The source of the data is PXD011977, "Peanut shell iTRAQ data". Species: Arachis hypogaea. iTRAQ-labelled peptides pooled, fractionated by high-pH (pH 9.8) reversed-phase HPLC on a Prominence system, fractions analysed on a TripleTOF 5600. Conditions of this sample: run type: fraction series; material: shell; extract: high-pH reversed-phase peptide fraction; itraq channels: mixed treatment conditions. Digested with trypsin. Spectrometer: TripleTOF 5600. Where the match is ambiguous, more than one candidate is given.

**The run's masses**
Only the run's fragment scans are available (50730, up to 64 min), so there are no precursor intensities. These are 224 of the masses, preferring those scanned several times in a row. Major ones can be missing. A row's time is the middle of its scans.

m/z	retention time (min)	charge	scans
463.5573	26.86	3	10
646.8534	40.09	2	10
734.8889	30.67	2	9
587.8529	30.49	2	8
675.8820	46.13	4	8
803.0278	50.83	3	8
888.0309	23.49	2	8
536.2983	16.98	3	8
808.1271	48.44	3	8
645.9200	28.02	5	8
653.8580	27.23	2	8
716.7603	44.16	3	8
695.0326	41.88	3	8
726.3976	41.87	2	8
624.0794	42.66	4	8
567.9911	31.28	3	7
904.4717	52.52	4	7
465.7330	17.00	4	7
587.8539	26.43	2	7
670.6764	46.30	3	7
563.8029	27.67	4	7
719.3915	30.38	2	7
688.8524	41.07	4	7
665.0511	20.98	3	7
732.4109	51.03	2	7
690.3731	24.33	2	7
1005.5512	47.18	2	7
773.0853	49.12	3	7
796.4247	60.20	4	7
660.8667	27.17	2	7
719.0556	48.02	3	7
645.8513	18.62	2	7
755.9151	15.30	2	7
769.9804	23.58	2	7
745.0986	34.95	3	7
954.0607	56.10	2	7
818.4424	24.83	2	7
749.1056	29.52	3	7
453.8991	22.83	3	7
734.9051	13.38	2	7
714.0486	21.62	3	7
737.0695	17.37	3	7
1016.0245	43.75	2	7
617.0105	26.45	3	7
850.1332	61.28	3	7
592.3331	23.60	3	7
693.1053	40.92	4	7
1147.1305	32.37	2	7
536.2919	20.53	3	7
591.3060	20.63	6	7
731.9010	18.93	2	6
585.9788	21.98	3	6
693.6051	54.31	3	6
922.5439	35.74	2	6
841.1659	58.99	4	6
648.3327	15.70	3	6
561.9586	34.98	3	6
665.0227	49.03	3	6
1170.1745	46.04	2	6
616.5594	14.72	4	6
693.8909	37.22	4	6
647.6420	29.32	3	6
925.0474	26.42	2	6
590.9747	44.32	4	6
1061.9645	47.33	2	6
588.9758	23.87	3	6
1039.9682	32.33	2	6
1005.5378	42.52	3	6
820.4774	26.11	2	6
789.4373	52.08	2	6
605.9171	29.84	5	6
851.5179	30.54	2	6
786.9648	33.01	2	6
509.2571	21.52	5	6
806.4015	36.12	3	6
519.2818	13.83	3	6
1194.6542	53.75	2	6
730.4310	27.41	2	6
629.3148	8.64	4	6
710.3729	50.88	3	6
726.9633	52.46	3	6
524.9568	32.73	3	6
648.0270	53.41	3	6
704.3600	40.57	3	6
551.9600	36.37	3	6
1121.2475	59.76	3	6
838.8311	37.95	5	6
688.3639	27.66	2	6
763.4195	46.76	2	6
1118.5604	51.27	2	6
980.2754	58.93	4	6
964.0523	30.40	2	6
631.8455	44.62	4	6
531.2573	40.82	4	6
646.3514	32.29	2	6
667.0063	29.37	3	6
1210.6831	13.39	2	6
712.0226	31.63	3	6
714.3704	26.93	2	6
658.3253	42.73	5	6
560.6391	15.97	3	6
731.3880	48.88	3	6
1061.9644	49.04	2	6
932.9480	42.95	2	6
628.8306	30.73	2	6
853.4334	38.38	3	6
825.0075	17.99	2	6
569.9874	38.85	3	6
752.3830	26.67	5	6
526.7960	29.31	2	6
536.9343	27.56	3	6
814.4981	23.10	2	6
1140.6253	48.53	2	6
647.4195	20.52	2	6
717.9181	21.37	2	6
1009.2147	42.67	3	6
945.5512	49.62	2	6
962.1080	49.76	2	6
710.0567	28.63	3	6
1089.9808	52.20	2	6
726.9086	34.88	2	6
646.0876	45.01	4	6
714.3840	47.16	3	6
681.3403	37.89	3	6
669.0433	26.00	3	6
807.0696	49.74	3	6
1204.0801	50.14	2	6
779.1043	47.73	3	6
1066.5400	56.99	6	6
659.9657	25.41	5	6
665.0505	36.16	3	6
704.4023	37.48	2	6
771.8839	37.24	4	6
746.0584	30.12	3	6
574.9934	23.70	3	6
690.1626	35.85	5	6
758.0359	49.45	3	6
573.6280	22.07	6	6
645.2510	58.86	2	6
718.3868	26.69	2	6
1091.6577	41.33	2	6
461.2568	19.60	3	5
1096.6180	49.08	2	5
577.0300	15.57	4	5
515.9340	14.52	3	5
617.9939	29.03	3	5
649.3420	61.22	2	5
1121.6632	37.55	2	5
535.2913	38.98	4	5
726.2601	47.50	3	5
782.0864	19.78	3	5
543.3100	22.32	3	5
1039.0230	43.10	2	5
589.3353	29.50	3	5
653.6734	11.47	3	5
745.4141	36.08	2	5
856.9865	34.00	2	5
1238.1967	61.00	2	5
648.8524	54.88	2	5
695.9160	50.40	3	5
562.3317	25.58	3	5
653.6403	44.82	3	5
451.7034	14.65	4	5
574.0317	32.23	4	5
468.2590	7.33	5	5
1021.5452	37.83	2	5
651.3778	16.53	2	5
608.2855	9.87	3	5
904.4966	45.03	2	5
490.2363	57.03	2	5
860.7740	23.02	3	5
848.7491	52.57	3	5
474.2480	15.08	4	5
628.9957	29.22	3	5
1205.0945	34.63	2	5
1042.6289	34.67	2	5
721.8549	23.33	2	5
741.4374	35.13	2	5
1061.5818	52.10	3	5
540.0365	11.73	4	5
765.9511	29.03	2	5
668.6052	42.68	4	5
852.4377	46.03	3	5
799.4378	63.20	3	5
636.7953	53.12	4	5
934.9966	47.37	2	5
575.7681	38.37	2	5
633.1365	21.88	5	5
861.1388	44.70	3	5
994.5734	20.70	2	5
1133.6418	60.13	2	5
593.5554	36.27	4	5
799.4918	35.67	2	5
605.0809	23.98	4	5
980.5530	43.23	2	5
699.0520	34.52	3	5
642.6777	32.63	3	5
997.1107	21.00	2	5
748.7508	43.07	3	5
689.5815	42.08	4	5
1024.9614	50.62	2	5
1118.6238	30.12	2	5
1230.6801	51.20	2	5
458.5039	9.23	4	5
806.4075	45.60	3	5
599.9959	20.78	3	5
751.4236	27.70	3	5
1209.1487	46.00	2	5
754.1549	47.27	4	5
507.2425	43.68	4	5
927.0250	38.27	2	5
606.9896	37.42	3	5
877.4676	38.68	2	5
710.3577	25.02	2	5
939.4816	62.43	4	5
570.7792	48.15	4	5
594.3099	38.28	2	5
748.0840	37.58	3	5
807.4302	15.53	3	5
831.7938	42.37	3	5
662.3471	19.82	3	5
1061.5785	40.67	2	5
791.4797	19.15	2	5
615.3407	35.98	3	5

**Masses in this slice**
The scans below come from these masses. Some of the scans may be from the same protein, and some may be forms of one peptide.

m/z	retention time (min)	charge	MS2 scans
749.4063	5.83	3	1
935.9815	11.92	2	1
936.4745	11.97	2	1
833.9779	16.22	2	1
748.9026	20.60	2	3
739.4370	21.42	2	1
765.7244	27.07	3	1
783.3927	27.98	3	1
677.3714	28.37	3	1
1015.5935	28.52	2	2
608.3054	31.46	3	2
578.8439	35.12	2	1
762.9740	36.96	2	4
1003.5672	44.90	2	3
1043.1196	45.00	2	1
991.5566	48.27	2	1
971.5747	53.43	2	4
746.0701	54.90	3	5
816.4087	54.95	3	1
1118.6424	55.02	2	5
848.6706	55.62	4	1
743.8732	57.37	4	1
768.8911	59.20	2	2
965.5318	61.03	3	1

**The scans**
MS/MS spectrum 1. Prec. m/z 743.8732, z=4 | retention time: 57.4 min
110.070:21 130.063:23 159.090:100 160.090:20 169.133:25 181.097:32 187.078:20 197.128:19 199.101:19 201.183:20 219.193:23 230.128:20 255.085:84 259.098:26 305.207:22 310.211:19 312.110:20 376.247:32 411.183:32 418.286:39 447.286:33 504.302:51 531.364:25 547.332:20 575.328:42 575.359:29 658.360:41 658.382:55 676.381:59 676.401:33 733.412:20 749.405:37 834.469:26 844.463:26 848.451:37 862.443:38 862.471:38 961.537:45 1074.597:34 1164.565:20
Peptide: no peptide assigned

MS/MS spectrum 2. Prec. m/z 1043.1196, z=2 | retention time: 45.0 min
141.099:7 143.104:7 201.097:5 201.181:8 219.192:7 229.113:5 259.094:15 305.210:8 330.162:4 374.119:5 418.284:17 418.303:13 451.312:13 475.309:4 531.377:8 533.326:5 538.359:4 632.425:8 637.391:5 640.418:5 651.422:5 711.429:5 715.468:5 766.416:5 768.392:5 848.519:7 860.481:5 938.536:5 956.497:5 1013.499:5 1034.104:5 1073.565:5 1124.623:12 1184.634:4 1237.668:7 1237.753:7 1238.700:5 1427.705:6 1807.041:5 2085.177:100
Peptide: (+304.21)-ILTTNLWSAELSK(+304.21) selected as M+1 [90%]
From: UDP-glucose 6-dehydrogenase (Ahy_A04g017558, A0A445DBF2)
Peak identities:
141.099 7 none
143.104 7 none
201.097 5 none
201.181 8 none
219.192 7 none
229.113 5 none
259.094 15 none
305.210 8 whole tag
330.162 4 internal ELS
374.119 5 none
418.284 17 none
418.303 13 b1+
451.312 13 y1+
475.309 4 none
531.377 8 b2+
533.326 5 none
538.359 4 y2+
632.425 8 b3+
637.391 5 none
640.418 5 none
651.422 5 y3+
711.429 5 none
715.468 5 b4-H2O+
766.416 5 none
768.392 5 none
848.519 7 none
860.481 5 none
938.536 5 y6+
956.497 5 none
1013.499 5 none
1034.104 5 p-NH3++
1073.565 5 none
1124.623 12 y7+
1184.634 4 none
1237.668 7 none
1237.753 7 none
1238.700 5 none
1427.705 6 none
1807.041 5 none
2085.177 100 none

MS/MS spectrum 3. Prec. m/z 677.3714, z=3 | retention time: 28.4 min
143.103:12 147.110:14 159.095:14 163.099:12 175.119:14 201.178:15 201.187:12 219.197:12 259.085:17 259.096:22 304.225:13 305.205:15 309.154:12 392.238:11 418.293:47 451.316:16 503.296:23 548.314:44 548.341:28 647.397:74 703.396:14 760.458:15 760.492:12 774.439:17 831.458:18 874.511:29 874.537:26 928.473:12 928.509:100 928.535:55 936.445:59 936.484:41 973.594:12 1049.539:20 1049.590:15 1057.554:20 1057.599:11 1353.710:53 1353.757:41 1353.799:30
Peptide: (+304.21)-SGVVLNVEPGATVLGGTR [99%]
From: Pectate lyase superfamily protein domain-containing protein (Ahy_B06g080196, A0A444YHA7)
Peak identities:
143.103 12 none
147.110 14 none
159.095 14 none
163.099 12 none
175.119 14 y1+
201.178 15 none
201.187 12 none
219.197 12 none
259.085 17 none
259.096 22 none
304.225 13 none
305.205 15 none
309.154 12 none
392.238 11 b1+
418.293 47 none
451.316 16 none
503.296 23 y5+
548.314 44 none
548.341 28 b3+
647.397 74 b4+
703.396 14 y7+
760.458 15 none
760.492 12 b5+
774.439 17 y8+
831.458 18 y9+
874.511 29 none
874.537 26 b6+
928.473 12 none
928.509 100 y10+
928.535 55 none
936.445 59 none
936.484 41 none
973.594 12 b7+
1049.539 20 none
1049.590 15 none
1057.554 20 y11+
1057.599 11 none
1353.710 53 none
1353.757 41 none
1353.799 30 none

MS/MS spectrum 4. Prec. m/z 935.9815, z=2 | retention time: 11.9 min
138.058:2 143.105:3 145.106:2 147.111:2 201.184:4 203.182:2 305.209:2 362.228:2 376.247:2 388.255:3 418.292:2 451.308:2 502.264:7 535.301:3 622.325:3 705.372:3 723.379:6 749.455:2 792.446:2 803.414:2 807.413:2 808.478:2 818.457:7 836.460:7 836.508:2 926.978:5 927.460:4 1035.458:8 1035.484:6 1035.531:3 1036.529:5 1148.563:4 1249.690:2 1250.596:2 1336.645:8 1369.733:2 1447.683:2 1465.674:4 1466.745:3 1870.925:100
Peptide: (+304.21)-TESTLPTGYDNVNR [90%]
From: Uncharacterized protein (Ahy_B01g052732, A0A445AQ93)
Peak identities:
138.058 2 none
143.105 3 none
145.106 2 none
147.111 2 none
201.184 4 none
203.182 2 none
305.209 2 whole tag
362.228 2 none
376.247 2 none
388.255 3 none
418.292 2 none
451.308 2 none
502.264 7 y4+
535.301 3 b2+
622.325 3 b3+
705.372 3 b4-H2O+
723.379 6 b4+
749.455 2 none
792.446 2 none
803.414 2 none
807.413 2 none
808.478 2 none
818.457 7 b5-H2O+
836.460 7 b5+
836.508 2 none
926.978 5 p-H2O++
927.460 4 p-NH3++
1035.458 8 none
1035.484 6 y9+
1035.531 3 none
1036.529 5 none
1148.563 4 y10+
1249.690 2 none
1250.596 2 none
1336.645 8 y12+
1369.733 2 none
1447.683 2 y13-H2O+
1465.674 4 y13+
1466.745 3 none
1870.925 100 p+

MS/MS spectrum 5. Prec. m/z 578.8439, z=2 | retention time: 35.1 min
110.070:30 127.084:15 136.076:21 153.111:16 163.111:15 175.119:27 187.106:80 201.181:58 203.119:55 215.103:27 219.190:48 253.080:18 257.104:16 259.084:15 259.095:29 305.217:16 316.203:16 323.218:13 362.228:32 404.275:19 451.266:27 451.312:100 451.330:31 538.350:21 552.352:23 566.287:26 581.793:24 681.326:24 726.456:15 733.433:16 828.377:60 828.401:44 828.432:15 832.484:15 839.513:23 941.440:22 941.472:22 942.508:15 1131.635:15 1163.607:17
Peptide: none found

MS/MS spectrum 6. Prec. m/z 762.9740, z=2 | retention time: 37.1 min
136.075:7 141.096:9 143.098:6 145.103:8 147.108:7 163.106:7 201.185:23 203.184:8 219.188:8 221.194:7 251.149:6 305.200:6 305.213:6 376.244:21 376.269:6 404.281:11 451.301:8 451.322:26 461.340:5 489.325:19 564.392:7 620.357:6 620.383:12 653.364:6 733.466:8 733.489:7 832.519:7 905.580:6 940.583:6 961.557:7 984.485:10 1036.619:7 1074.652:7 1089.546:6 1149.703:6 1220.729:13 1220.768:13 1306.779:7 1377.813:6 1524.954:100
Peptide: (+304.21)-AIMLVELK(+304.21) [99%]
From: CTLH domain-containing protein (Ahy_A09g046666, A0A445BQL9)
Peak identities:
136.075 7 none
141.096 9 none
143.098 6 none
145.103 8 none
147.108 7 none
163.106 7 none
201.185 23 none
203.184 8 none
219.188 8 none
221.194 7 none
251.149 6 none
305.200 6 none
305.213 6 none
376.244 21 b1+
376.269 6 none
404.281 11 none
451.301 8 none
451.322 26 y1+
461.340 5 a2+
489.325 19 b2+
564.392 7 y2+
620.357 6 none
620.383 12 b3+
653.364 6 none
733.466 8 b4+
733.489 7 none
832.519 7 b5+
905.580 6 y5+
940.583 6 none
961.557 7 b6+
984.485 10 none
1036.619 7 y6+
1074.652 7 b7+
1089.546 6 none
1149.703 6 y7+
1220.729 13 none
1220.768 13 none
1306.779 7 none
1377.813 6 none
1524.954 100 none

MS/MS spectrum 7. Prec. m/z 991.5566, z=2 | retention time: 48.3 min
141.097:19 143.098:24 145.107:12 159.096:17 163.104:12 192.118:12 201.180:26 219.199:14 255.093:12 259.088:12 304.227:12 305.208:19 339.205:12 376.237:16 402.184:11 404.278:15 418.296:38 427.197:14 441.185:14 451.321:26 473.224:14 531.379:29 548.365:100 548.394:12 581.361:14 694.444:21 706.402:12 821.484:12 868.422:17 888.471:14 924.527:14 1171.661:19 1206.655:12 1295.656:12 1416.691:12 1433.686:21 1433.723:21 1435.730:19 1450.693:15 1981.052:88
Peptide: (+304.21)-LLYFSENFDPK(+304.21) selected as M+1 [99%]
From: Exocyst complex component SEC5 (Ahy_B09g099205, A0A444XT48)
Peak identities:
141.097 19 none
143.098 24 none
145.107 12 none
159.096 17 none
163.104 12 none
192.118 12 none
201.180 26 none
219.199 14 none
255.093 12 none
259.088 12 none
304.227 12 none
305.208 19 none
339.205 12 none
376.237 16 none
402.184 11 none
404.278 15 none
418.296 38 b1+
427.197 14 none
441.185 14 none
451.321 26 y1+
473.224 14 none
531.379 29 b2+
548.365 100 y2+
548.394 12 none
581.361 14 none
694.444 21 b3+
706.402 12 none
821.484 12 none
868.422 17 none
888.471 14 none
924.527 14 y5+
1171.661 19 none
1206.655 12 none
1295.656 12 none
1416.691 12 b9-NH3+
1433.686 21 y9-NH3+
1433.723 21 b9+
1435.730 19 none
1450.693 15 y9+
1981.052 88 none

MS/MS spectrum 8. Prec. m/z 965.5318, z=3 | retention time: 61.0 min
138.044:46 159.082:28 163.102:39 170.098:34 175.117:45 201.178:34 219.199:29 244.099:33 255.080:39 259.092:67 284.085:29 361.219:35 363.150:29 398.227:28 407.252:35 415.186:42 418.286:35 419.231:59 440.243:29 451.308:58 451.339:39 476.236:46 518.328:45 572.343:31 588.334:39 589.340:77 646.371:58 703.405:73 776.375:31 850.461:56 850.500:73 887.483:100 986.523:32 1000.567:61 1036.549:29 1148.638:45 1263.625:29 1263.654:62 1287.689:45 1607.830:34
Peptide: (+304.21)-NVAGGFLGQDMNVSSLIGQLIDVSR [99%]
From: Auxin transport protein BIG (Ahy_Scaffold8g108391, A0A444WN27)
Peak identities:
138.044 46 none
159.082 28 none
163.102 39 none
170.098 34 none
175.117 45 y1+
201.178 34 none
219.199 29 none
244.099 33 none
255.080 39 none
259.092 67 none
284.085 29 none
361.219 35 y3+
363.150 29 none
398.227 28 none
407.252 35 none
415.186 42 none
418.286 35 none
419.231 59 none
440.243 29 none
451.308 58 none
451.339 39 none
476.236 46 none
518.328 45 b2+
572.343 31 b3-NH3+
588.334 39 none
589.340 77 y5+
646.371 58 b4+
703.405 73 b5+
776.375 31 none
850.461 56 b6+
850.500 73 none
887.483 100 y8+
986.523 32 none
1000.567 61 y9+
1036.549 29 none
1148.638 45 b9+
1263.625 29 none
1263.654 62 b10+
1287.689 45 none
1607.830 34 b13+

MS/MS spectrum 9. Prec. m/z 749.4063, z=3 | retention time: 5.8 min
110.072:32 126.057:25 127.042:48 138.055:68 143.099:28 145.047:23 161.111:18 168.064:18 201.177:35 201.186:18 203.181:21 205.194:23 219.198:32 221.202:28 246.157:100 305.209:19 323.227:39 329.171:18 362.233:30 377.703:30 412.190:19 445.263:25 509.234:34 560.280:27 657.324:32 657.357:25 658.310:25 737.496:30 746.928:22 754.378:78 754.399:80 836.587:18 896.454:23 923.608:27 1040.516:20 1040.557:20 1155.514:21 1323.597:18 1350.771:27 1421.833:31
Peptide: (+304.21)-K(+304.21)VSPADGSAAPPGAADAR [99%]
From: Ribonuclease (Ahy_B03g063846, A0A444ZY78)
Peak identities:
110.072 32 none
126.057 25 none
127.042 48 none
138.055 68 none
143.099 28 none
145.047 23 none
161.111 18 none
168.064 18 none
201.177 35 none
201.186 18 none
203.181 21 none
205.194 23 none
219.198 32 none
221.202 28 none
246.157 100 y2+
305.209 19 none
323.227 39 none
329.171 18 y7++
362.233 30 none
377.703 30 y8++
412.190 19 none
445.263 25 none
509.234 34 internal PPGAAD
560.280 27 y6+
657.324 32 y7+
657.357 25 none
658.310 25 none
737.496 30 none
746.928 22 b10++
754.378 78 y8+
754.399 80 none
836.587 18 b2+
896.454 23 y10+
923.608 27 b3+
1040.516 20 y12+
1040.557 20 none
1155.514 21 none
1323.597 18 none
1350.771 27 b8+
1421.833 31 b9+

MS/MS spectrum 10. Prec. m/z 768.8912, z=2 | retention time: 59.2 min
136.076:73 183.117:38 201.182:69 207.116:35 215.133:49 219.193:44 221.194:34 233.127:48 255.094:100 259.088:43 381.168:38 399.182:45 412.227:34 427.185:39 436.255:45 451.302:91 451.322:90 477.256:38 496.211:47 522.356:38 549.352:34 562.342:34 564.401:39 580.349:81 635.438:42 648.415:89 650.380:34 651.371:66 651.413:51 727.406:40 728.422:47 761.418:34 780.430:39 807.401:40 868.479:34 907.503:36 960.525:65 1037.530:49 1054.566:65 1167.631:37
Peptide: no peptide assigned

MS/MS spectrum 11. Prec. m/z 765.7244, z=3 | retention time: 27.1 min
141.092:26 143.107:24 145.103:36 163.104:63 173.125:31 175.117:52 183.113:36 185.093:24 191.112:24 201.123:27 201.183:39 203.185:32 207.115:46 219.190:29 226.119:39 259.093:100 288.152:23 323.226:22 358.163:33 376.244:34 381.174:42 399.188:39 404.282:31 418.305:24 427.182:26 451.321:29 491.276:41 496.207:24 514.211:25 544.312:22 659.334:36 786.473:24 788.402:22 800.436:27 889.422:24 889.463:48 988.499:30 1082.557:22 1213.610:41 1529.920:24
Peptide: (+304.21)-AN(+0.98)LSIYDPQVTEDQIQR [99%]
From: UDP-glucose 6-dehydrogenase (Ahy_A04g017558, A0A445DBF2)
Peak identities:
141.092 26 none
143.107 24 none
145.103 36 none
163.104 63 none
173.125 31 none
175.117 52 y1+
183.113 36 none
185.093 24 none
191.112 24 none
201.123 27 none
201.183 39 none
203.185 32 none
207.115 46 none
219.190 29 none
226.119 39 none
259.093 100 none
288.152 23 none
323.226 22 none
358.163 33 none
376.244 34 b1+
381.174 42 none
399.188 39 none
404.282 31 none
418.305 24 none
427.182 26 none
451.321 29 none
491.276 41 b2+
496.207 24 none
514.211 25 none
544.312 22 y4+
659.334 36 y5+
786.473 24 b5-H2O+
788.402 22 y6+
800.436 27 none
889.422 24 y7+
889.463 48 none
988.499 30 y8+
1082.557 22 b7+
1213.610 41 y10+
1529.920 24 none

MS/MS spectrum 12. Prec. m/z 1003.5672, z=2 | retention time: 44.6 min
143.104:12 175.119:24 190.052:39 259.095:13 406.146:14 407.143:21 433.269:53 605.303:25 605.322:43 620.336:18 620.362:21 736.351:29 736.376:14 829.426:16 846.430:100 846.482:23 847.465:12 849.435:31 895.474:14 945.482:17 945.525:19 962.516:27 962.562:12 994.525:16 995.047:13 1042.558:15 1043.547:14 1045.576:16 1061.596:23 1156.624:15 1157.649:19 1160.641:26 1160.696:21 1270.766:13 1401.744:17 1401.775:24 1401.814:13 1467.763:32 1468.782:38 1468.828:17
Peptide: (+304.21)-QGDMLLVVPEGAFAVR [99%]
From: DUF642 domain-containing protein (Ahy_A06g030368, A0A445CVZ8)
Peak identities:
143.104 12 none
175.119 24 y1+
190.052 39 none
259.095 13 none
406.146 14 none
407.143 21 none
433.269 53 b1+
605.303 25 none
605.322 43 b3+
620.336 18 none
620.362 21 y6+
736.351 29 b4+
736.376 14 none
829.426 16 y8-NH3+
846.430 100 y8+
846.482 23 none
847.465 12 none
849.435 31 b5+
895.474 14 none
945.482 17 b6-NH3+
945.525 19 y9+
962.516 27 b6+
962.562 12 none
994.525 16 none
995.047 13 p-NH3++
1042.558 15 none
1043.547 14 none
1045.576 16 none
1061.596 23 b7+
1156.624 15 none
1157.649 19 y11+
1160.641 26 b8+
1160.696 21 none
1270.766 13 y12+
1401.744 17 none
1401.775 24 y13+
1401.814 13 none
1467.763 32 none
1468.782 38 none
1468.828 17 none

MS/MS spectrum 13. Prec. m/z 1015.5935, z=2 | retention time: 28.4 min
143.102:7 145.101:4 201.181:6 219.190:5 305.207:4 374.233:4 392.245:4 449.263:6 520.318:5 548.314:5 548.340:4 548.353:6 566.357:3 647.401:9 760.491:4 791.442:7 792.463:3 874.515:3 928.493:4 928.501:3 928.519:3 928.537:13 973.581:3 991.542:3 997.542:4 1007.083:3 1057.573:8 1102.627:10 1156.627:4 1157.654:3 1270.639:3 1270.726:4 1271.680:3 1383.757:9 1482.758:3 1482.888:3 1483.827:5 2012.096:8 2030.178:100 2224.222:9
The same neutral mass as scan 3, in a different charge state and at about the same time. Shared peaks include scan 3's b1+, b3+, b4+, b5+, b7+, y10+ and y11+.
Peptide: (+304.21)-SGVVLNVEPGATVLGGTR [90%]
From: Pectate lyase superfamily protein domain-containing protein (Ahy_B06g080196, A0A444YHA7)
Peak identities:
143.102 7 none
145.101 4 none
201.181 6 none
219.190 5 none
305.207 4 none
374.233 4 none
392.245 4 b1+
449.263 6 b2+
520.318 5 none
548.314 5 none
548.340 4 b3+
548.353 6 none
566.357 3 none
647.401 9 b4+
760.491 4 b5+
791.442 7 y16++
792.463 3 none
874.515 3 b6+
928.493 4 none
928.501 3 none
928.519 3 y10+
928.537 13 none
973.581 3 b7+
991.542 3 none
997.542 4 none
1007.083 3 p-NH3++
1057.573 8 y11+
1102.627 10 b8+
1156.627 4 y12+
1157.654 3 none
1270.639 3 none
1270.726 4 none
1271.680 3 none
1383.757 9 y14+
1482.758 3 none
1482.888 3 none
1483.827 5 none
2012.096 8 none
2030.178 100 none
2224.222 9 none

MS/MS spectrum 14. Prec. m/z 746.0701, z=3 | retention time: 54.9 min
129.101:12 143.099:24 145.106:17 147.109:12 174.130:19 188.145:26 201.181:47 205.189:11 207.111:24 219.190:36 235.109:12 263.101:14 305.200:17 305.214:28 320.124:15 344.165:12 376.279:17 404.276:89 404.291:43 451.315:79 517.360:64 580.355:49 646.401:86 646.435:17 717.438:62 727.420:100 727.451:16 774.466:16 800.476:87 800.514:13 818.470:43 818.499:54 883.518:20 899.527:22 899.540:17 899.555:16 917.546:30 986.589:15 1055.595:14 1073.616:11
Peptide: (+304.21)-VLEATVSSFDGVFEK(+304.21) [99%]
From: Thioredoxin-like protein Clot (Ahy_A07g036163, A0A444Y1T0)
Peak identities:
129.101 12 none
143.099 24 none
145.106 17 none
147.109 12 none
174.130 19 none
188.145 26 none
201.181 47 none
205.189 11 none
207.111 24 none
219.190 36 none
235.109 12 none
263.101 14 internal FD
305.200 17 none
305.214 28 none
320.124 15 none
344.165 12 none
376.279 17 a1+
404.276 89 b1+
404.291 43 none
451.315 79 y1+
517.360 64 b2+
580.355 49 y2+
646.401 86 b3+
646.435 17 none
717.438 62 b4+
727.420 100 y3+
727.451 16 none
774.466 16 none
800.476 87 b5-H2O+
800.514 13 none
818.470 43 none
818.499 54 none
883.518 20 y5+
899.527 22 none
899.540 17 none
899.555 16 b6-H2O+
917.546 30 b6+
986.589 15 b7-H2O+
1055.595 14 none
1073.616 11 b8-H2O+

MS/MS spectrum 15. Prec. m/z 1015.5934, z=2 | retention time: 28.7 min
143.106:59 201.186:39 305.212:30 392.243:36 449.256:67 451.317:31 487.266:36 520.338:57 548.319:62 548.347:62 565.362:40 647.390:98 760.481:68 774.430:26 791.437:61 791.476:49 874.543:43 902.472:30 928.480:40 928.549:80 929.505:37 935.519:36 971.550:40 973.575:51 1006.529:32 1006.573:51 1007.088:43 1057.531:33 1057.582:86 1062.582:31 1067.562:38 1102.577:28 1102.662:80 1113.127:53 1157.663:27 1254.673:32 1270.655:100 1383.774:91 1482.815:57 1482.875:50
Same precursor as scan 13 and at about the same time. Shared peaks include scan 13's b1+, b5+, y11+, y14+ and y16++.
Peptide: (+304.21)-SGVVLNVEPGATVLGGTR [90%]
From: Pectate lyase superfamily protein domain-containing protein (Ahy_B06g080196, A0A444YHA7)
Peak identities:
143.106 59 none
201.186 39 none
305.212 30 whole tag
392.243 36 b1+
449.256 67 none
451.317 31 none
487.266 36 none
520.338 57 a3+
548.319 62 none
548.347 62 none
565.362 40 none
647.390 98 none
760.481 68 b5+
774.430 26 none
791.437 61 y16++
791.476 49 none
874.543 43 b6+
902.472 30 none
928.480 40 none
928.549 80 none
929.505 37 none
935.519 36 none
971.550 40 none
973.575 51 none
1006.529 32 none
1006.573 51 p-H2O++
1007.088 43 none
1057.531 33 none
1057.582 86 y11+
1062.582 31 none
1067.562 38 none
1102.577 28 none
1102.662 80 b8+
1113.127 53 none
1157.663 27 none
1254.673 32 none
1270.655 100 y13+
1383.774 91 y14+
1482.815 57 y15+
1482.875 50 none

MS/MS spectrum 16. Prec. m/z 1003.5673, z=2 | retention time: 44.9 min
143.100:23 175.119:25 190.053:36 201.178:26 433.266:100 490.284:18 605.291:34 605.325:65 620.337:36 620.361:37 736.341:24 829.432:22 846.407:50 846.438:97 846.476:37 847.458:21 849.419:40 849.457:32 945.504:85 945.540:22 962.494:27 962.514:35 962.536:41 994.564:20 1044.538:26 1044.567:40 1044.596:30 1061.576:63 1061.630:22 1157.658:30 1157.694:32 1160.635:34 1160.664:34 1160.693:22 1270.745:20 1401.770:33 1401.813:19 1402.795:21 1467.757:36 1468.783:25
Same precursor as scan 12 and at about the same time. Shared peaks include that scan's b7+, b8+, y1+, y6+, y8+, y9+, y11+ and y12+.
Peptide: (+304.21)-QGDMLLVVPEGAFAVR [99%]
From: DUF642 domain-containing protein (Ahy_A06g030368, A0A445CVZ8)
Peak identities:
143.100 23 none
175.119 25 y1+
190.053 36 none
201.178 26 none
433.266 100 b1+
490.284 18 b2+
605.291 34 none
605.325 65 b3+
620.337 36 none
620.361 37 y6+
736.341 24 none
829.432 22 y8-NH3+
846.407 50 none
846.438 97 y8+
846.476 37 none
847.458 21 none
849.419 40 none
849.457 32 b5+
945.504 85 y9+
945.540 22 none
962.494 27 none
962.514 35 none
962.536 41 b6+
994.564 20 p-H2O++
1044.538 26 none
1044.567 40 b7-NH3+
1044.596 30 y10+
1061.576 63 b7+
1061.630 22 none
1157.658 30 y11+
1157.694 32 none
1160.635 34 none
1160.664 34 b8+
1160.693 22 none
1270.745 20 y12+
1401.770 33 none
1401.813 19 y13+
1402.795 21 none
1467.757 36 none
1468.783 25 none

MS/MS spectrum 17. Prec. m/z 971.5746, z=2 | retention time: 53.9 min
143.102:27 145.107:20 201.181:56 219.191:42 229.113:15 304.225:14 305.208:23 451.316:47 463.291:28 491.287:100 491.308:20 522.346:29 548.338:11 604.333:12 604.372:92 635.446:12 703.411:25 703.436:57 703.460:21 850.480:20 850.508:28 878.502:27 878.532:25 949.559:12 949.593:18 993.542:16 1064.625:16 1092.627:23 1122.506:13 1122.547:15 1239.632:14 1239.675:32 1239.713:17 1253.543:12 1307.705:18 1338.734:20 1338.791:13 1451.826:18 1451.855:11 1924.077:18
Peptide: (+304.21)-WIVFVDNEIAK(+304.21) [99%]
From: Uncharacterized protein (Ahy_B05g074262, A0A444YYD4)
Peak identities:
143.102 27 none
145.107 20 none
201.181 56 none
219.191 42 none
229.113 15 none
304.225 14 none
305.208 23 whole tag
451.316 47 y1+
463.291 28 a1+
491.287 100 b1+
491.308 20 none
522.346 29 y2+
548.338 11 none
604.333 12 none
604.372 92 b2+
635.446 12 y3+
703.411 25 none
703.436 57 b3+
703.460 21 none
850.480 20 none
850.508 28 b4+
878.502 27 none
878.532 25 y5+
949.559 12 none
949.593 18 b5+
993.542 16 y6+
1064.625 16 b6+
1092.627 23 y7+
1122.506 13 none
1122.547 15 none
1239.632 14 none
1239.675 32 y8+
1239.713 17 none
1253.543 12 none
1307.705 18 b8+
1338.734 20 y9+
1338.791 13 none
1451.826 18 none
1451.855 11 y10+
1924.077 18 none

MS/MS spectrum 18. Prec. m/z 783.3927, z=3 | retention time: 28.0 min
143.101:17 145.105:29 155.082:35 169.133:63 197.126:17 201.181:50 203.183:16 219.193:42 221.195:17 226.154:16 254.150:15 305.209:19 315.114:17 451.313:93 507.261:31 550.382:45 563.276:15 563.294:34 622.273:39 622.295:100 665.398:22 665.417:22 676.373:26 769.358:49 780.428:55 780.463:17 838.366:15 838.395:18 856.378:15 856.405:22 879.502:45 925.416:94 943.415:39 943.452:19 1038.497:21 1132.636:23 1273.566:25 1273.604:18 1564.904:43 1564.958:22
Peptide: (+304.21)-SDDFSSLC(+57.02)GPVVDDVK(+304.21) [99%]
From: DUF642 domain-containing protein (Ahy_A06g030368, A0A445CVZ8)
Peak identities:
143.101 17 none
145.105 29 none
155.082 35 internal GP
169.133 63 internal PV-CO
197.126 17 internal PV
201.181 50 none
203.183 16 none
219.193 42 none
221.195 17 none
226.154 16 none
254.150 15 none
305.209 19 whole tag
315.114 17 none
451.313 93 y1+
507.261 31 b2+
550.382 45 y2+
563.276 15 none
563.294 34 none
622.273 39 none
622.295 100 b3+
665.398 22 none
665.417 22 y3+
676.373 26 none
769.358 49 b4+
780.428 55 y4+
780.463 17 none
838.366 15 none
838.395 18 b5-H2O+
856.378 15 none
856.405 22 b5+
879.502 45 y5+
925.416 94 b6-H2O+
943.415 39 b6+
943.452 19 none
1038.497 21 b7-H2O+
1132.636 23 y8+
1273.566 25 b9+
1273.604 18 none
1564.904 43 none
1564.958 22 none

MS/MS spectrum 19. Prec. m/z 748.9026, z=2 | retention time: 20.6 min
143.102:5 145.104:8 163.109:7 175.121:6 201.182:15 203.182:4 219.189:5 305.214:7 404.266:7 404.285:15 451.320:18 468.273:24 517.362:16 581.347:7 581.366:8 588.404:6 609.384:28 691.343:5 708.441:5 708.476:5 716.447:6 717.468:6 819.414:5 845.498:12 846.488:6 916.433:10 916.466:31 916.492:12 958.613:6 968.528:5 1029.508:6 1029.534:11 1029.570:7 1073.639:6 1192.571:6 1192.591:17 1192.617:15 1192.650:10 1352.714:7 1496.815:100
Peptide: (+304.21)-YLPQGSAGLMR [99%]
From: MI domain-containing protein (Ahy_A01g001384, A0A445EN38)
Peak identities:
143.102 5 none
145.104 8 none
163.109 7 none
175.121 6 y1+
201.182 15 none
203.182 4 none
219.189 5 none
305.214 7 whole tag
404.266 7 none
404.285 15 none
451.320 18 none
468.273 24 b1+
517.362 16 none
581.347 7 none
581.366 8 b2+
588.404 6 none
609.384 28 none
691.343 5 y7+
708.441 5 none
708.476 5 none
716.447 6 none
717.468 6 none
819.414 5 y8+
845.498 12 b5-H2O+
846.488 6 none
916.433 10 none
916.466 31 y9+
916.492 12 none
958.613 6 none
968.528 5 none
1029.508 6 none
1029.534 11 y10+
1029.570 7 none
1073.639 6 none
1192.571 6 none
1192.591 17 none
1192.617 15 none
1192.650 10 none
1352.714 7 none
1496.815 100 p+

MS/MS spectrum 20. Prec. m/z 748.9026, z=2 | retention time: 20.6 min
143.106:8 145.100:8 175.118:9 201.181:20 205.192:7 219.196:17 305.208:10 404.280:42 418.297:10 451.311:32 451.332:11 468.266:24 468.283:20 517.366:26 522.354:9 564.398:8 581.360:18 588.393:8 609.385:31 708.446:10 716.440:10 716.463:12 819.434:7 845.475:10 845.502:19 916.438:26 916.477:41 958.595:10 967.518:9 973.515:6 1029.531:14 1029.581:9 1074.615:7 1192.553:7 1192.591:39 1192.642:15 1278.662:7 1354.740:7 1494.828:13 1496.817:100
Same precursor as scan 19 and at about the same time. Recurring here: scan 19's b1+, b2+, y1+, y9+ and y10+.
Peptide: (+304.21)-YLPQGSAGLMR [90%]
From: MI domain-containing protein (Ahy_A01g001384, A0A445EN38)
Peak identities:
143.106 8 none
145.100 8 none
175.118 9 y1+
201.181 20 none
205.192 7 none
219.196 17 none
305.208 10 none
404.280 42 none
418.297 10 none
451.311 32 none
451.332 11 none
468.266 24 none
468.283 20 b1+
517.366 26 none
522.354 9 none
564.398 8 none
581.360 18 b2+
588.393 8 none
609.385 31 none
708.446 10 none
716.440 10 none
716.463 12 none
819.434 7 none
845.475 10 b5-H2O+
845.502 19 none
916.438 26 none
916.477 41 y9+
958.595 10 none
967.518 9 none
973.515 6 none
1029.531 14 y10+
1029.581 9 none
1074.615 7 none
1192.553 7 none
1192.591 39 none
1192.642 15 none
1278.662 7 none
1354.740 7 none
1494.828 13 none
1496.817 100 p+

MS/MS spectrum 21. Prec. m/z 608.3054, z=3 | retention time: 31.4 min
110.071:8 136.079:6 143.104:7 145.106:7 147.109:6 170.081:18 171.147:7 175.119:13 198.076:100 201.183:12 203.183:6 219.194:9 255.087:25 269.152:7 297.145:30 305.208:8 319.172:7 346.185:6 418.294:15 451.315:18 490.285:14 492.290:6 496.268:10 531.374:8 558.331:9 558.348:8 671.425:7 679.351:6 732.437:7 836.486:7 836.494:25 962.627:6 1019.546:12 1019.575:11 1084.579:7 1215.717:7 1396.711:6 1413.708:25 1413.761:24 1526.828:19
Peptide: (+304.21)-ASSQPVMQSASGGRR [60%]; or something unlisted [40%]
From: SWIM-type domain-containing protein (Ahy_B05g075028, A0A444Z0D9), if the peptide is right
Peak identities:
110.071 8 none
136.079 6 none
143.104 7 none
145.106 7 none
147.109 6 none
170.081 18 none
171.147 7 none
175.119 13 y1+
198.076 100 none
201.183 12 none
203.183 6 none
219.194 9 none
255.087 25 none
269.152 7 none
297.145 30 none
305.208 8 none
319.172 7 none
346.185 6 none
418.294 15 none
451.315 18 none
490.285 14 none
492.290 6 none
496.268 10 none
531.374 8 none
558.331 9 none
558.348 8 none
671.425 7 none
679.351 6 none
732.437 7 none
836.486 7 none
836.494 25 none
962.627 6 none
1019.546 12 none
1019.575 11 none
1084.579 7 none
1215.717 7 none
1396.711 6 none
1413.708 25 none
1413.761 24 none
1526.828 19 none

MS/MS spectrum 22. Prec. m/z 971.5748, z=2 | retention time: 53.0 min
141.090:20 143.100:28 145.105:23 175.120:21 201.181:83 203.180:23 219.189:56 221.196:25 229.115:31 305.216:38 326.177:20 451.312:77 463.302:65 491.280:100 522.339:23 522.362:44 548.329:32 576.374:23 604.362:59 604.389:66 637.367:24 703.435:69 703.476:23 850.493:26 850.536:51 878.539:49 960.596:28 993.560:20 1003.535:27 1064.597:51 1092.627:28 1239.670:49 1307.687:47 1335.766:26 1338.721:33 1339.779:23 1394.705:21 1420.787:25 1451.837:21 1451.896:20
The same precursor as scan 17. Recurring here: that scan's b3+, b8+, y1+, y5+, y6+, y7+, y8+ and y10+.
Peptide: (+304.21)-WIVFVDNEIAK(+304.21) [99%]
From: Uncharacterized protein (Ahy_B05g074262, A0A444YYD4)
Peak identities:
141.090 20 none
143.100 28 none
145.105 23 none
175.120 21 none
201.181 83 none
203.180 23 none
219.189 56 none
221.196 25 none
229.115 31 none
305.216 38 none
326.177 20 none
451.312 77 y1+
463.302 65 a1+
491.280 100 none
522.339 23 none
522.362 44 y2+
548.329 32 none
576.374 23 a2+
604.362 59 none
604.389 66 none
637.367 24 none
703.435 69 b3+
703.476 23 none
850.493 26 none
850.536 51 none
878.539 49 y5+
960.596 28 none
993.560 20 y6+
1003.535 27 none
1064.597 51 b6+
1092.627 28 y7+
1239.670 49 y8+
1307.687 47 b8+
1335.766 26 none
1338.721 33 none
1339.779 23 none
1394.705 21 none
1420.787 25 b9+
1451.837 21 y10+
1451.896 20 none

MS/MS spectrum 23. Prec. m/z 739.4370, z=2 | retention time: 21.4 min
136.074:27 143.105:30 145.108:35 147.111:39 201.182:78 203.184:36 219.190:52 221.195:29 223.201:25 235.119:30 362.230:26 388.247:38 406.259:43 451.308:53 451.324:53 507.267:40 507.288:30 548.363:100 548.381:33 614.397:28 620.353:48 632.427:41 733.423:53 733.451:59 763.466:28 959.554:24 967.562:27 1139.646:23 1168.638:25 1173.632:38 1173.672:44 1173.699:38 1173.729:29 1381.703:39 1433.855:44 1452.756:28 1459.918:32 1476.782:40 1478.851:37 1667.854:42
Peptide: (+304.21)-TILMTYK(+304.21) [90%]
From: Eukaryotic translation initiation factor 3 subunit L (Ahy_A10g048141, A0A444X6U8)
Peak identities:
136.074 27 immonium Y
143.105 30 none
145.108 35 none
147.111 39 none
201.182 78 none
203.184 36 none
219.190 52 none
221.195 29 none
223.201 25 none
235.119 30 none
362.230 26 none
388.247 38 none
406.259 43 b1+
451.308 53 none
451.324 53 none
507.267 40 none
507.288 30 none
548.363 100 none
548.381 33 none
614.397 28 none
620.353 48 none
632.427 41 b3+
733.423 53 none
733.451 59 none
763.466 28 b4+
959.554 24 y5+
967.562 27 none
1139.646 23 none
1168.638 25 none
1173.632 38 none
1173.672 44 none
1173.699 38 none
1173.729 29 none
1381.703 39 none
1433.855 44 none
1452.756 28 none
1459.918 32 none
1476.782 40 none
1478.851 37 none
1667.854 42 none

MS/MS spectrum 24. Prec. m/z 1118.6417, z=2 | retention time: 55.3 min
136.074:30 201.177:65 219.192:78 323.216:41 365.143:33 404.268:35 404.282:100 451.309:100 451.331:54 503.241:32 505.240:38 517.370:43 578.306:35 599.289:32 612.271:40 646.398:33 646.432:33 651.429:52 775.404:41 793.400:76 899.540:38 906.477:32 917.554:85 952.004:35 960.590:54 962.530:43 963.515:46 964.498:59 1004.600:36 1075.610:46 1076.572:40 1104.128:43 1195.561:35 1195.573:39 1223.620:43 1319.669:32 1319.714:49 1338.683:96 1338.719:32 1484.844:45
Same neutral mass as scan 14, at another charge and at about the same time. The peaks in common include that scan's b1+, b2+, b3+ and b6+.
Peptide: (+304.21)-VLEATVSSFDGVFEK(+304.21) [90%]
From: Thioredoxin-like protein Clot (Ahy_A07g036163, A0A444Y1T0)
Peak identities:
136.074 30 none
201.177 65 none
219.192 78 none
323.216 41 none
365.143 33 none
404.268 35 none
404.282 100 b1+
451.309 100 none
451.331 54 none
503.241 32 none
505.240 38 none
517.370 43 b2+
578.306 35 none
599.289 32 none
612.271 40 none
646.398 33 b3+
646.432 33 none
651.429 52 none
775.404 41 none
793.400 76 none
899.540 38 b6-H2O+
906.477 32 none
917.554 85 b6+
952.004 35 none
960.590 54 none
962.530 43 none
963.515 46 none
964.498 59 none
1004.600 36 b7+
1075.610 46 none
1076.572 40 none
1104.128 43 none
1195.561 35 none
1195.573 39 none
1223.620 43 none
1319.669 32 y9+
1319.714 49 none
1338.683 96 none
1338.719 32 none
1484.844 45 none

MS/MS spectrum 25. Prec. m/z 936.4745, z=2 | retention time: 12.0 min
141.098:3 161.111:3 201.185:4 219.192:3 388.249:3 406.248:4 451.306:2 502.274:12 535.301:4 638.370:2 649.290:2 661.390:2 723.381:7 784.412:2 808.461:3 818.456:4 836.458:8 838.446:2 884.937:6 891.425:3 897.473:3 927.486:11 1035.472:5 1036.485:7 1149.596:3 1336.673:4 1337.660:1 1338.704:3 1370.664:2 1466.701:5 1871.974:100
Peptide: (+304.21)-TESTLPTGYDNVNR selected as M+1 [85%]; or something unlisted [15%]
From: Uncharacterized protein (Ahy_B01g052732, A0A445AQ93)
Peak identities:
141.098 3 none
161.111 3 none
201.185 4 none
219.192 3 none
388.249 3 none
406.248 4 none
451.306 2 none
502.274 12 y4+
535.301 4 b2+
638.370 2 none
649.290 2 none
661.390 2 none
723.381 7 b4+
784.412 2 none
808.461 3 none
818.456 4 b5-H2O+
836.458 8 b5+
838.446 2 none
884.937 6 none
891.425 3 none
897.473 3 none
927.486 11 none
1035.472 5 y9+
1036.485 7 y9+ isotope
1149.596 3 none
1336.673 4 y12+
1337.660 1 none
1338.704 3 none
1370.664 2 none
1466.701 5 b11-NH3+
1871.974 100 none

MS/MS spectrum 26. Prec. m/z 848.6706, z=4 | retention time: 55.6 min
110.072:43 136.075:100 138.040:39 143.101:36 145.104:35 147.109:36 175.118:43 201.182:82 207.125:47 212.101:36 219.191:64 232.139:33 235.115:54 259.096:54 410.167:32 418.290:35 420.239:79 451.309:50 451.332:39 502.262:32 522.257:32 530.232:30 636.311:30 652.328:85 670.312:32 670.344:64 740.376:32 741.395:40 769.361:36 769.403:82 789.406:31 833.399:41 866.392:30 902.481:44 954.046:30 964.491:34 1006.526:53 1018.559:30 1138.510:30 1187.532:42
Peptide: (+304.21)-DYSVPHLFQEDFFDILDAEQRPSYR [90%]
From: F-box domain-containing protein (Ahy_A07g033492, A0A445C9D0)
Peak identities:
110.072 43 immonium H
136.075 100 immonium Y
138.040 39 none
143.101 36 none
145.104 35 none
147.109 36 none
175.118 43 y1+
201.182 82 none
207.125 47 none
212.101 36 none
219.191 64 none
232.139 33 none
235.115 54 none
259.096 54 none
410.167 32 none
418.290 35 none
420.239 79 b1+
451.309 50 none
451.332 39 none
502.262 32 b6++
522.257 32 y4+
530.232 30 none
636.311 30 none
652.328 85 b3-H2O+
670.312 32 none
670.344 64 b3+
740.376 32 none
741.395 40 none
769.361 36 none
769.403 82 b4+
789.406 31 y6-NH3+
833.399 41 none
866.392 30 none
902.481 44 none
954.046 30 none
964.491 34 none
1006.526 53 y8+
1018.559 30 none
1138.510 30 none
1187.532 42 none

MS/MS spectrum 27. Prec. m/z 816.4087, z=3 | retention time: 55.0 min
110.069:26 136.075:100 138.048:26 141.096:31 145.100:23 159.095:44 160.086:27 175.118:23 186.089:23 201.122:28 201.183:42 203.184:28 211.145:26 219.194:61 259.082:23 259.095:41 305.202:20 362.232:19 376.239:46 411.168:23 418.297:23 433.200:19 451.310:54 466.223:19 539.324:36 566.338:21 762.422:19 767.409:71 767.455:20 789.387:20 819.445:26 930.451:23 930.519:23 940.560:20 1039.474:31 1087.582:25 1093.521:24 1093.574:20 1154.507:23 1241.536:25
Peptide: (+304.21)-AYLDYYLSDYSGWLEER [99%]
From: Tetraspanin-3 (Ahy_B08g094125, A0A444Y864)
Peak identities:
110.069 26 none
136.075 100 immonium Y
138.048 26 none
141.096 31 none
145.100 23 none
159.095 44 none
160.086 27 none
175.118 23 y1+
186.089 23 none
201.122 28 none
201.183 42 none
203.184 28 none
211.145 26 none
219.194 61 none
259.082 23 none
259.095 41 none
305.202 20 none
362.232 19 none
376.239 46 none
411.168 23 none
418.297 23 none
433.200 19 y3+
451.310 54 none
466.223 19 none
539.324 36 none
566.338 21 none
762.422 19 none
767.409 71 b4+
767.455 20 none
789.387 20 y6+
819.445 26 none
930.451 23 none
930.519 23 none
940.560 20 none
1039.474 31 y8+
1087.582 25 none
1093.521 24 none
1093.574 20 none
1154.507 23 y9+
1241.536 25 y10+

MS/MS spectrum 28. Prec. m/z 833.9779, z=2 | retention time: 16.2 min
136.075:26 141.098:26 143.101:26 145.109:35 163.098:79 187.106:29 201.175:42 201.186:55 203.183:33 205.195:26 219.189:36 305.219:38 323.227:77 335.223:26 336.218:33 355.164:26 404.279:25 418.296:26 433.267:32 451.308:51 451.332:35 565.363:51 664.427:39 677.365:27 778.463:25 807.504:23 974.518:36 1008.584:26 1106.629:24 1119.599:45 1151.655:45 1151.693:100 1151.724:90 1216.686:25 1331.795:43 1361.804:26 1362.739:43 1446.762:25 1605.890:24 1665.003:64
Peptide: (+304.21)-QQALDNLEK(+304.21) [90%]
From: Ribonuclease (Ahy_B03g063846, A0A444ZY78)
Peak identities:
136.075 26 none
141.098 26 none
143.101 26 none
145.109 35 none
163.098 79 none
187.106 29 none
201.175 42 none
201.186 55 none
203.183 33 none
205.195 26 none
219.189 36 none
305.219 38 none
323.227 77 none
335.223 26 none
336.218 33 none
355.164 26 none
404.279 25 none
418.296 26 none
433.267 32 b1+
451.308 51 none
451.332 35 none
565.363 51 none
664.427 39 none
677.365 27 none
778.463 25 none
807.504 23 y4+
974.518 36 b6+
1008.584 26 none
1106.629 24 y7+
1119.599 45 none
1151.655 45 none
1151.693 100 none
1151.724 90 none
1216.686 25 y8-H2O+
1331.795 43 none
1361.804 26 none
1362.739 43 none
1446.762 25 none
1605.890 24 none
1665.003 64 none

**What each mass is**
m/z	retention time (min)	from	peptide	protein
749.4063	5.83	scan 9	(+304.21)-K(+304.21)VSPADGSAAPPGAADAR	Ribonuclease (A0A444ZY78)
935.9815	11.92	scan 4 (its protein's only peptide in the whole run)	(+304.21)-TESTLPTGYDNVNR	Uncharacterized protein (A0A445AQ93) (rests on one peptide)
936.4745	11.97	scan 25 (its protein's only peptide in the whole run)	(+304.21)-TESTLPTGYDNVNR selected as M+1	Uncharacterized protein (A0A445AQ93) (rests on one peptide)
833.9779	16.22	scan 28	(+304.21)-QQALDNLEK(+304.21)	Ribonuclease (A0A444ZY78)
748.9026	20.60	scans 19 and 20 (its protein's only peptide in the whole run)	(+304.21)-YLPQGSAGLMR	MI domain-containing protein (A0A445EN38) (rests on one peptide)
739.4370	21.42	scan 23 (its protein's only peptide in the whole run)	(+304.21)-TILMTYK(+304.21)	Eukaryotic translation initiation factor 3 subunit L (A0A444X6U8) (rests on one peptide)
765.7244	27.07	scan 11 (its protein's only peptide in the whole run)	(+304.21)-AN(+0.98)LSIYDPQVTEDQIQR	UDP-glucose 6-dehydrogenase (A0A445DBF2) (rests on one peptide)
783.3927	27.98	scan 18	(+304.21)-SDDFSSLC(+57.02)GPVVDDVK(+304.21)	DUF642 domain-containing protein (A0A445CVZ8)
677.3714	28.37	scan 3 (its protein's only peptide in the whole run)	(+304.21)-SGVVLNVEPGATVLGGTR	Pectate lyase superfamily protein domain-containing protein (A0A444YHA7) (rests on one peptide)
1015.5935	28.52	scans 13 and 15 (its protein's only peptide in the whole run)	(+304.21)-SGVVLNVEPGATVLGGTR	Pectate lyase superfamily protein domain-containing protein (A0A444YHA7) (rests on one peptide)
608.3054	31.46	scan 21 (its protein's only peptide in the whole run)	(+304.21)-ASSQPVMQSASGGRR (uncertain)	SWIM-type domain-containing protein (A0A444Z0D9), if the peptide is right (rests on one peptide)
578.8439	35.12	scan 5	unassigned	-
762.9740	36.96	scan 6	(+304.21)-AIMLVELK(+304.21)	CTLH domain-containing protein (A0A445BQL9)
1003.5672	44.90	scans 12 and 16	(+304.21)-QGDMLLVVPEGAFAVR	DUF642 domain-containing protein (A0A445CVZ8)
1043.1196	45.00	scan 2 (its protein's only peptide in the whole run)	(+304.21)-ILTTNLWSAELSK(+304.21) selected as M+1	UDP-glucose 6-dehydrogenase (A0A445DBF2) (rests on one peptide)
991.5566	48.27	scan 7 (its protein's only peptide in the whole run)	(+304.21)-LLYFSENFDPK(+304.21) selected as M+1	Exocyst complex component SEC5 (A0A444XT48) (rests on one peptide)
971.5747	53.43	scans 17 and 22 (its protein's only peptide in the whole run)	(+304.21)-WIVFVDNEIAK(+304.21)	Uncharacterized protein (A0A444YYD4) (rests on one peptide)
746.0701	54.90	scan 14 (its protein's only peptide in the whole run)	(+304.21)-VLEATVSSFDGVFEK(+304.21)	Thioredoxin-like protein Clot (A0A444Y1T0) (rests on one peptide)
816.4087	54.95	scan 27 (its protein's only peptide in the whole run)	(+304.21)-AYLDYYLSDYSGWLEER	Tetraspanin-3 (A0A444Y864) (rests on one peptide)
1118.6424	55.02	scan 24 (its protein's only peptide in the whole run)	(+304.21)-VLEATVSSFDGVFEK(+304.21)	Thioredoxin-like protein Clot (A0A444Y1T0) (rests on one peptide)
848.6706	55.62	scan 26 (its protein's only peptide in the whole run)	(+304.21)-DYSVPHLFQEDFFDILDAEQRPSYR	F-box domain-containing protein (A0A445C9D0) (rests on one peptide)
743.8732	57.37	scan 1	unassigned	-
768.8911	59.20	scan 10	unassigned	-
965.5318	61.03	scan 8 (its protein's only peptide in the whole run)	(+304.21)-NVAGGFLGQDMNVSSLIGQLIDVSR	Auxin transport protein BIG (A0A444WN27) (rests on one peptide)

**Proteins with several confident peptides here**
- Scans 2 and 11: 2 peptides of UDP-glucose 6-dehydrogenase (Ahy_A04g017558, A0A445DBF2). These scans cover residues 214-226 and 368-384 of its 491 residues.
- Scans 9 and 28: 2 peptides of Ribonuclease (Ahy_B03g063846, A0A444ZY78). These scans cover residues 458-475 and 939-947 of its 983 residues.
- Scans 12, 16 and 18: 2 peptides of DUF642 domain-containing protein (Ahy_A06g030368, A0A445CVZ8). These scans cover residues 71-86 and 344-359 of its 366 residues.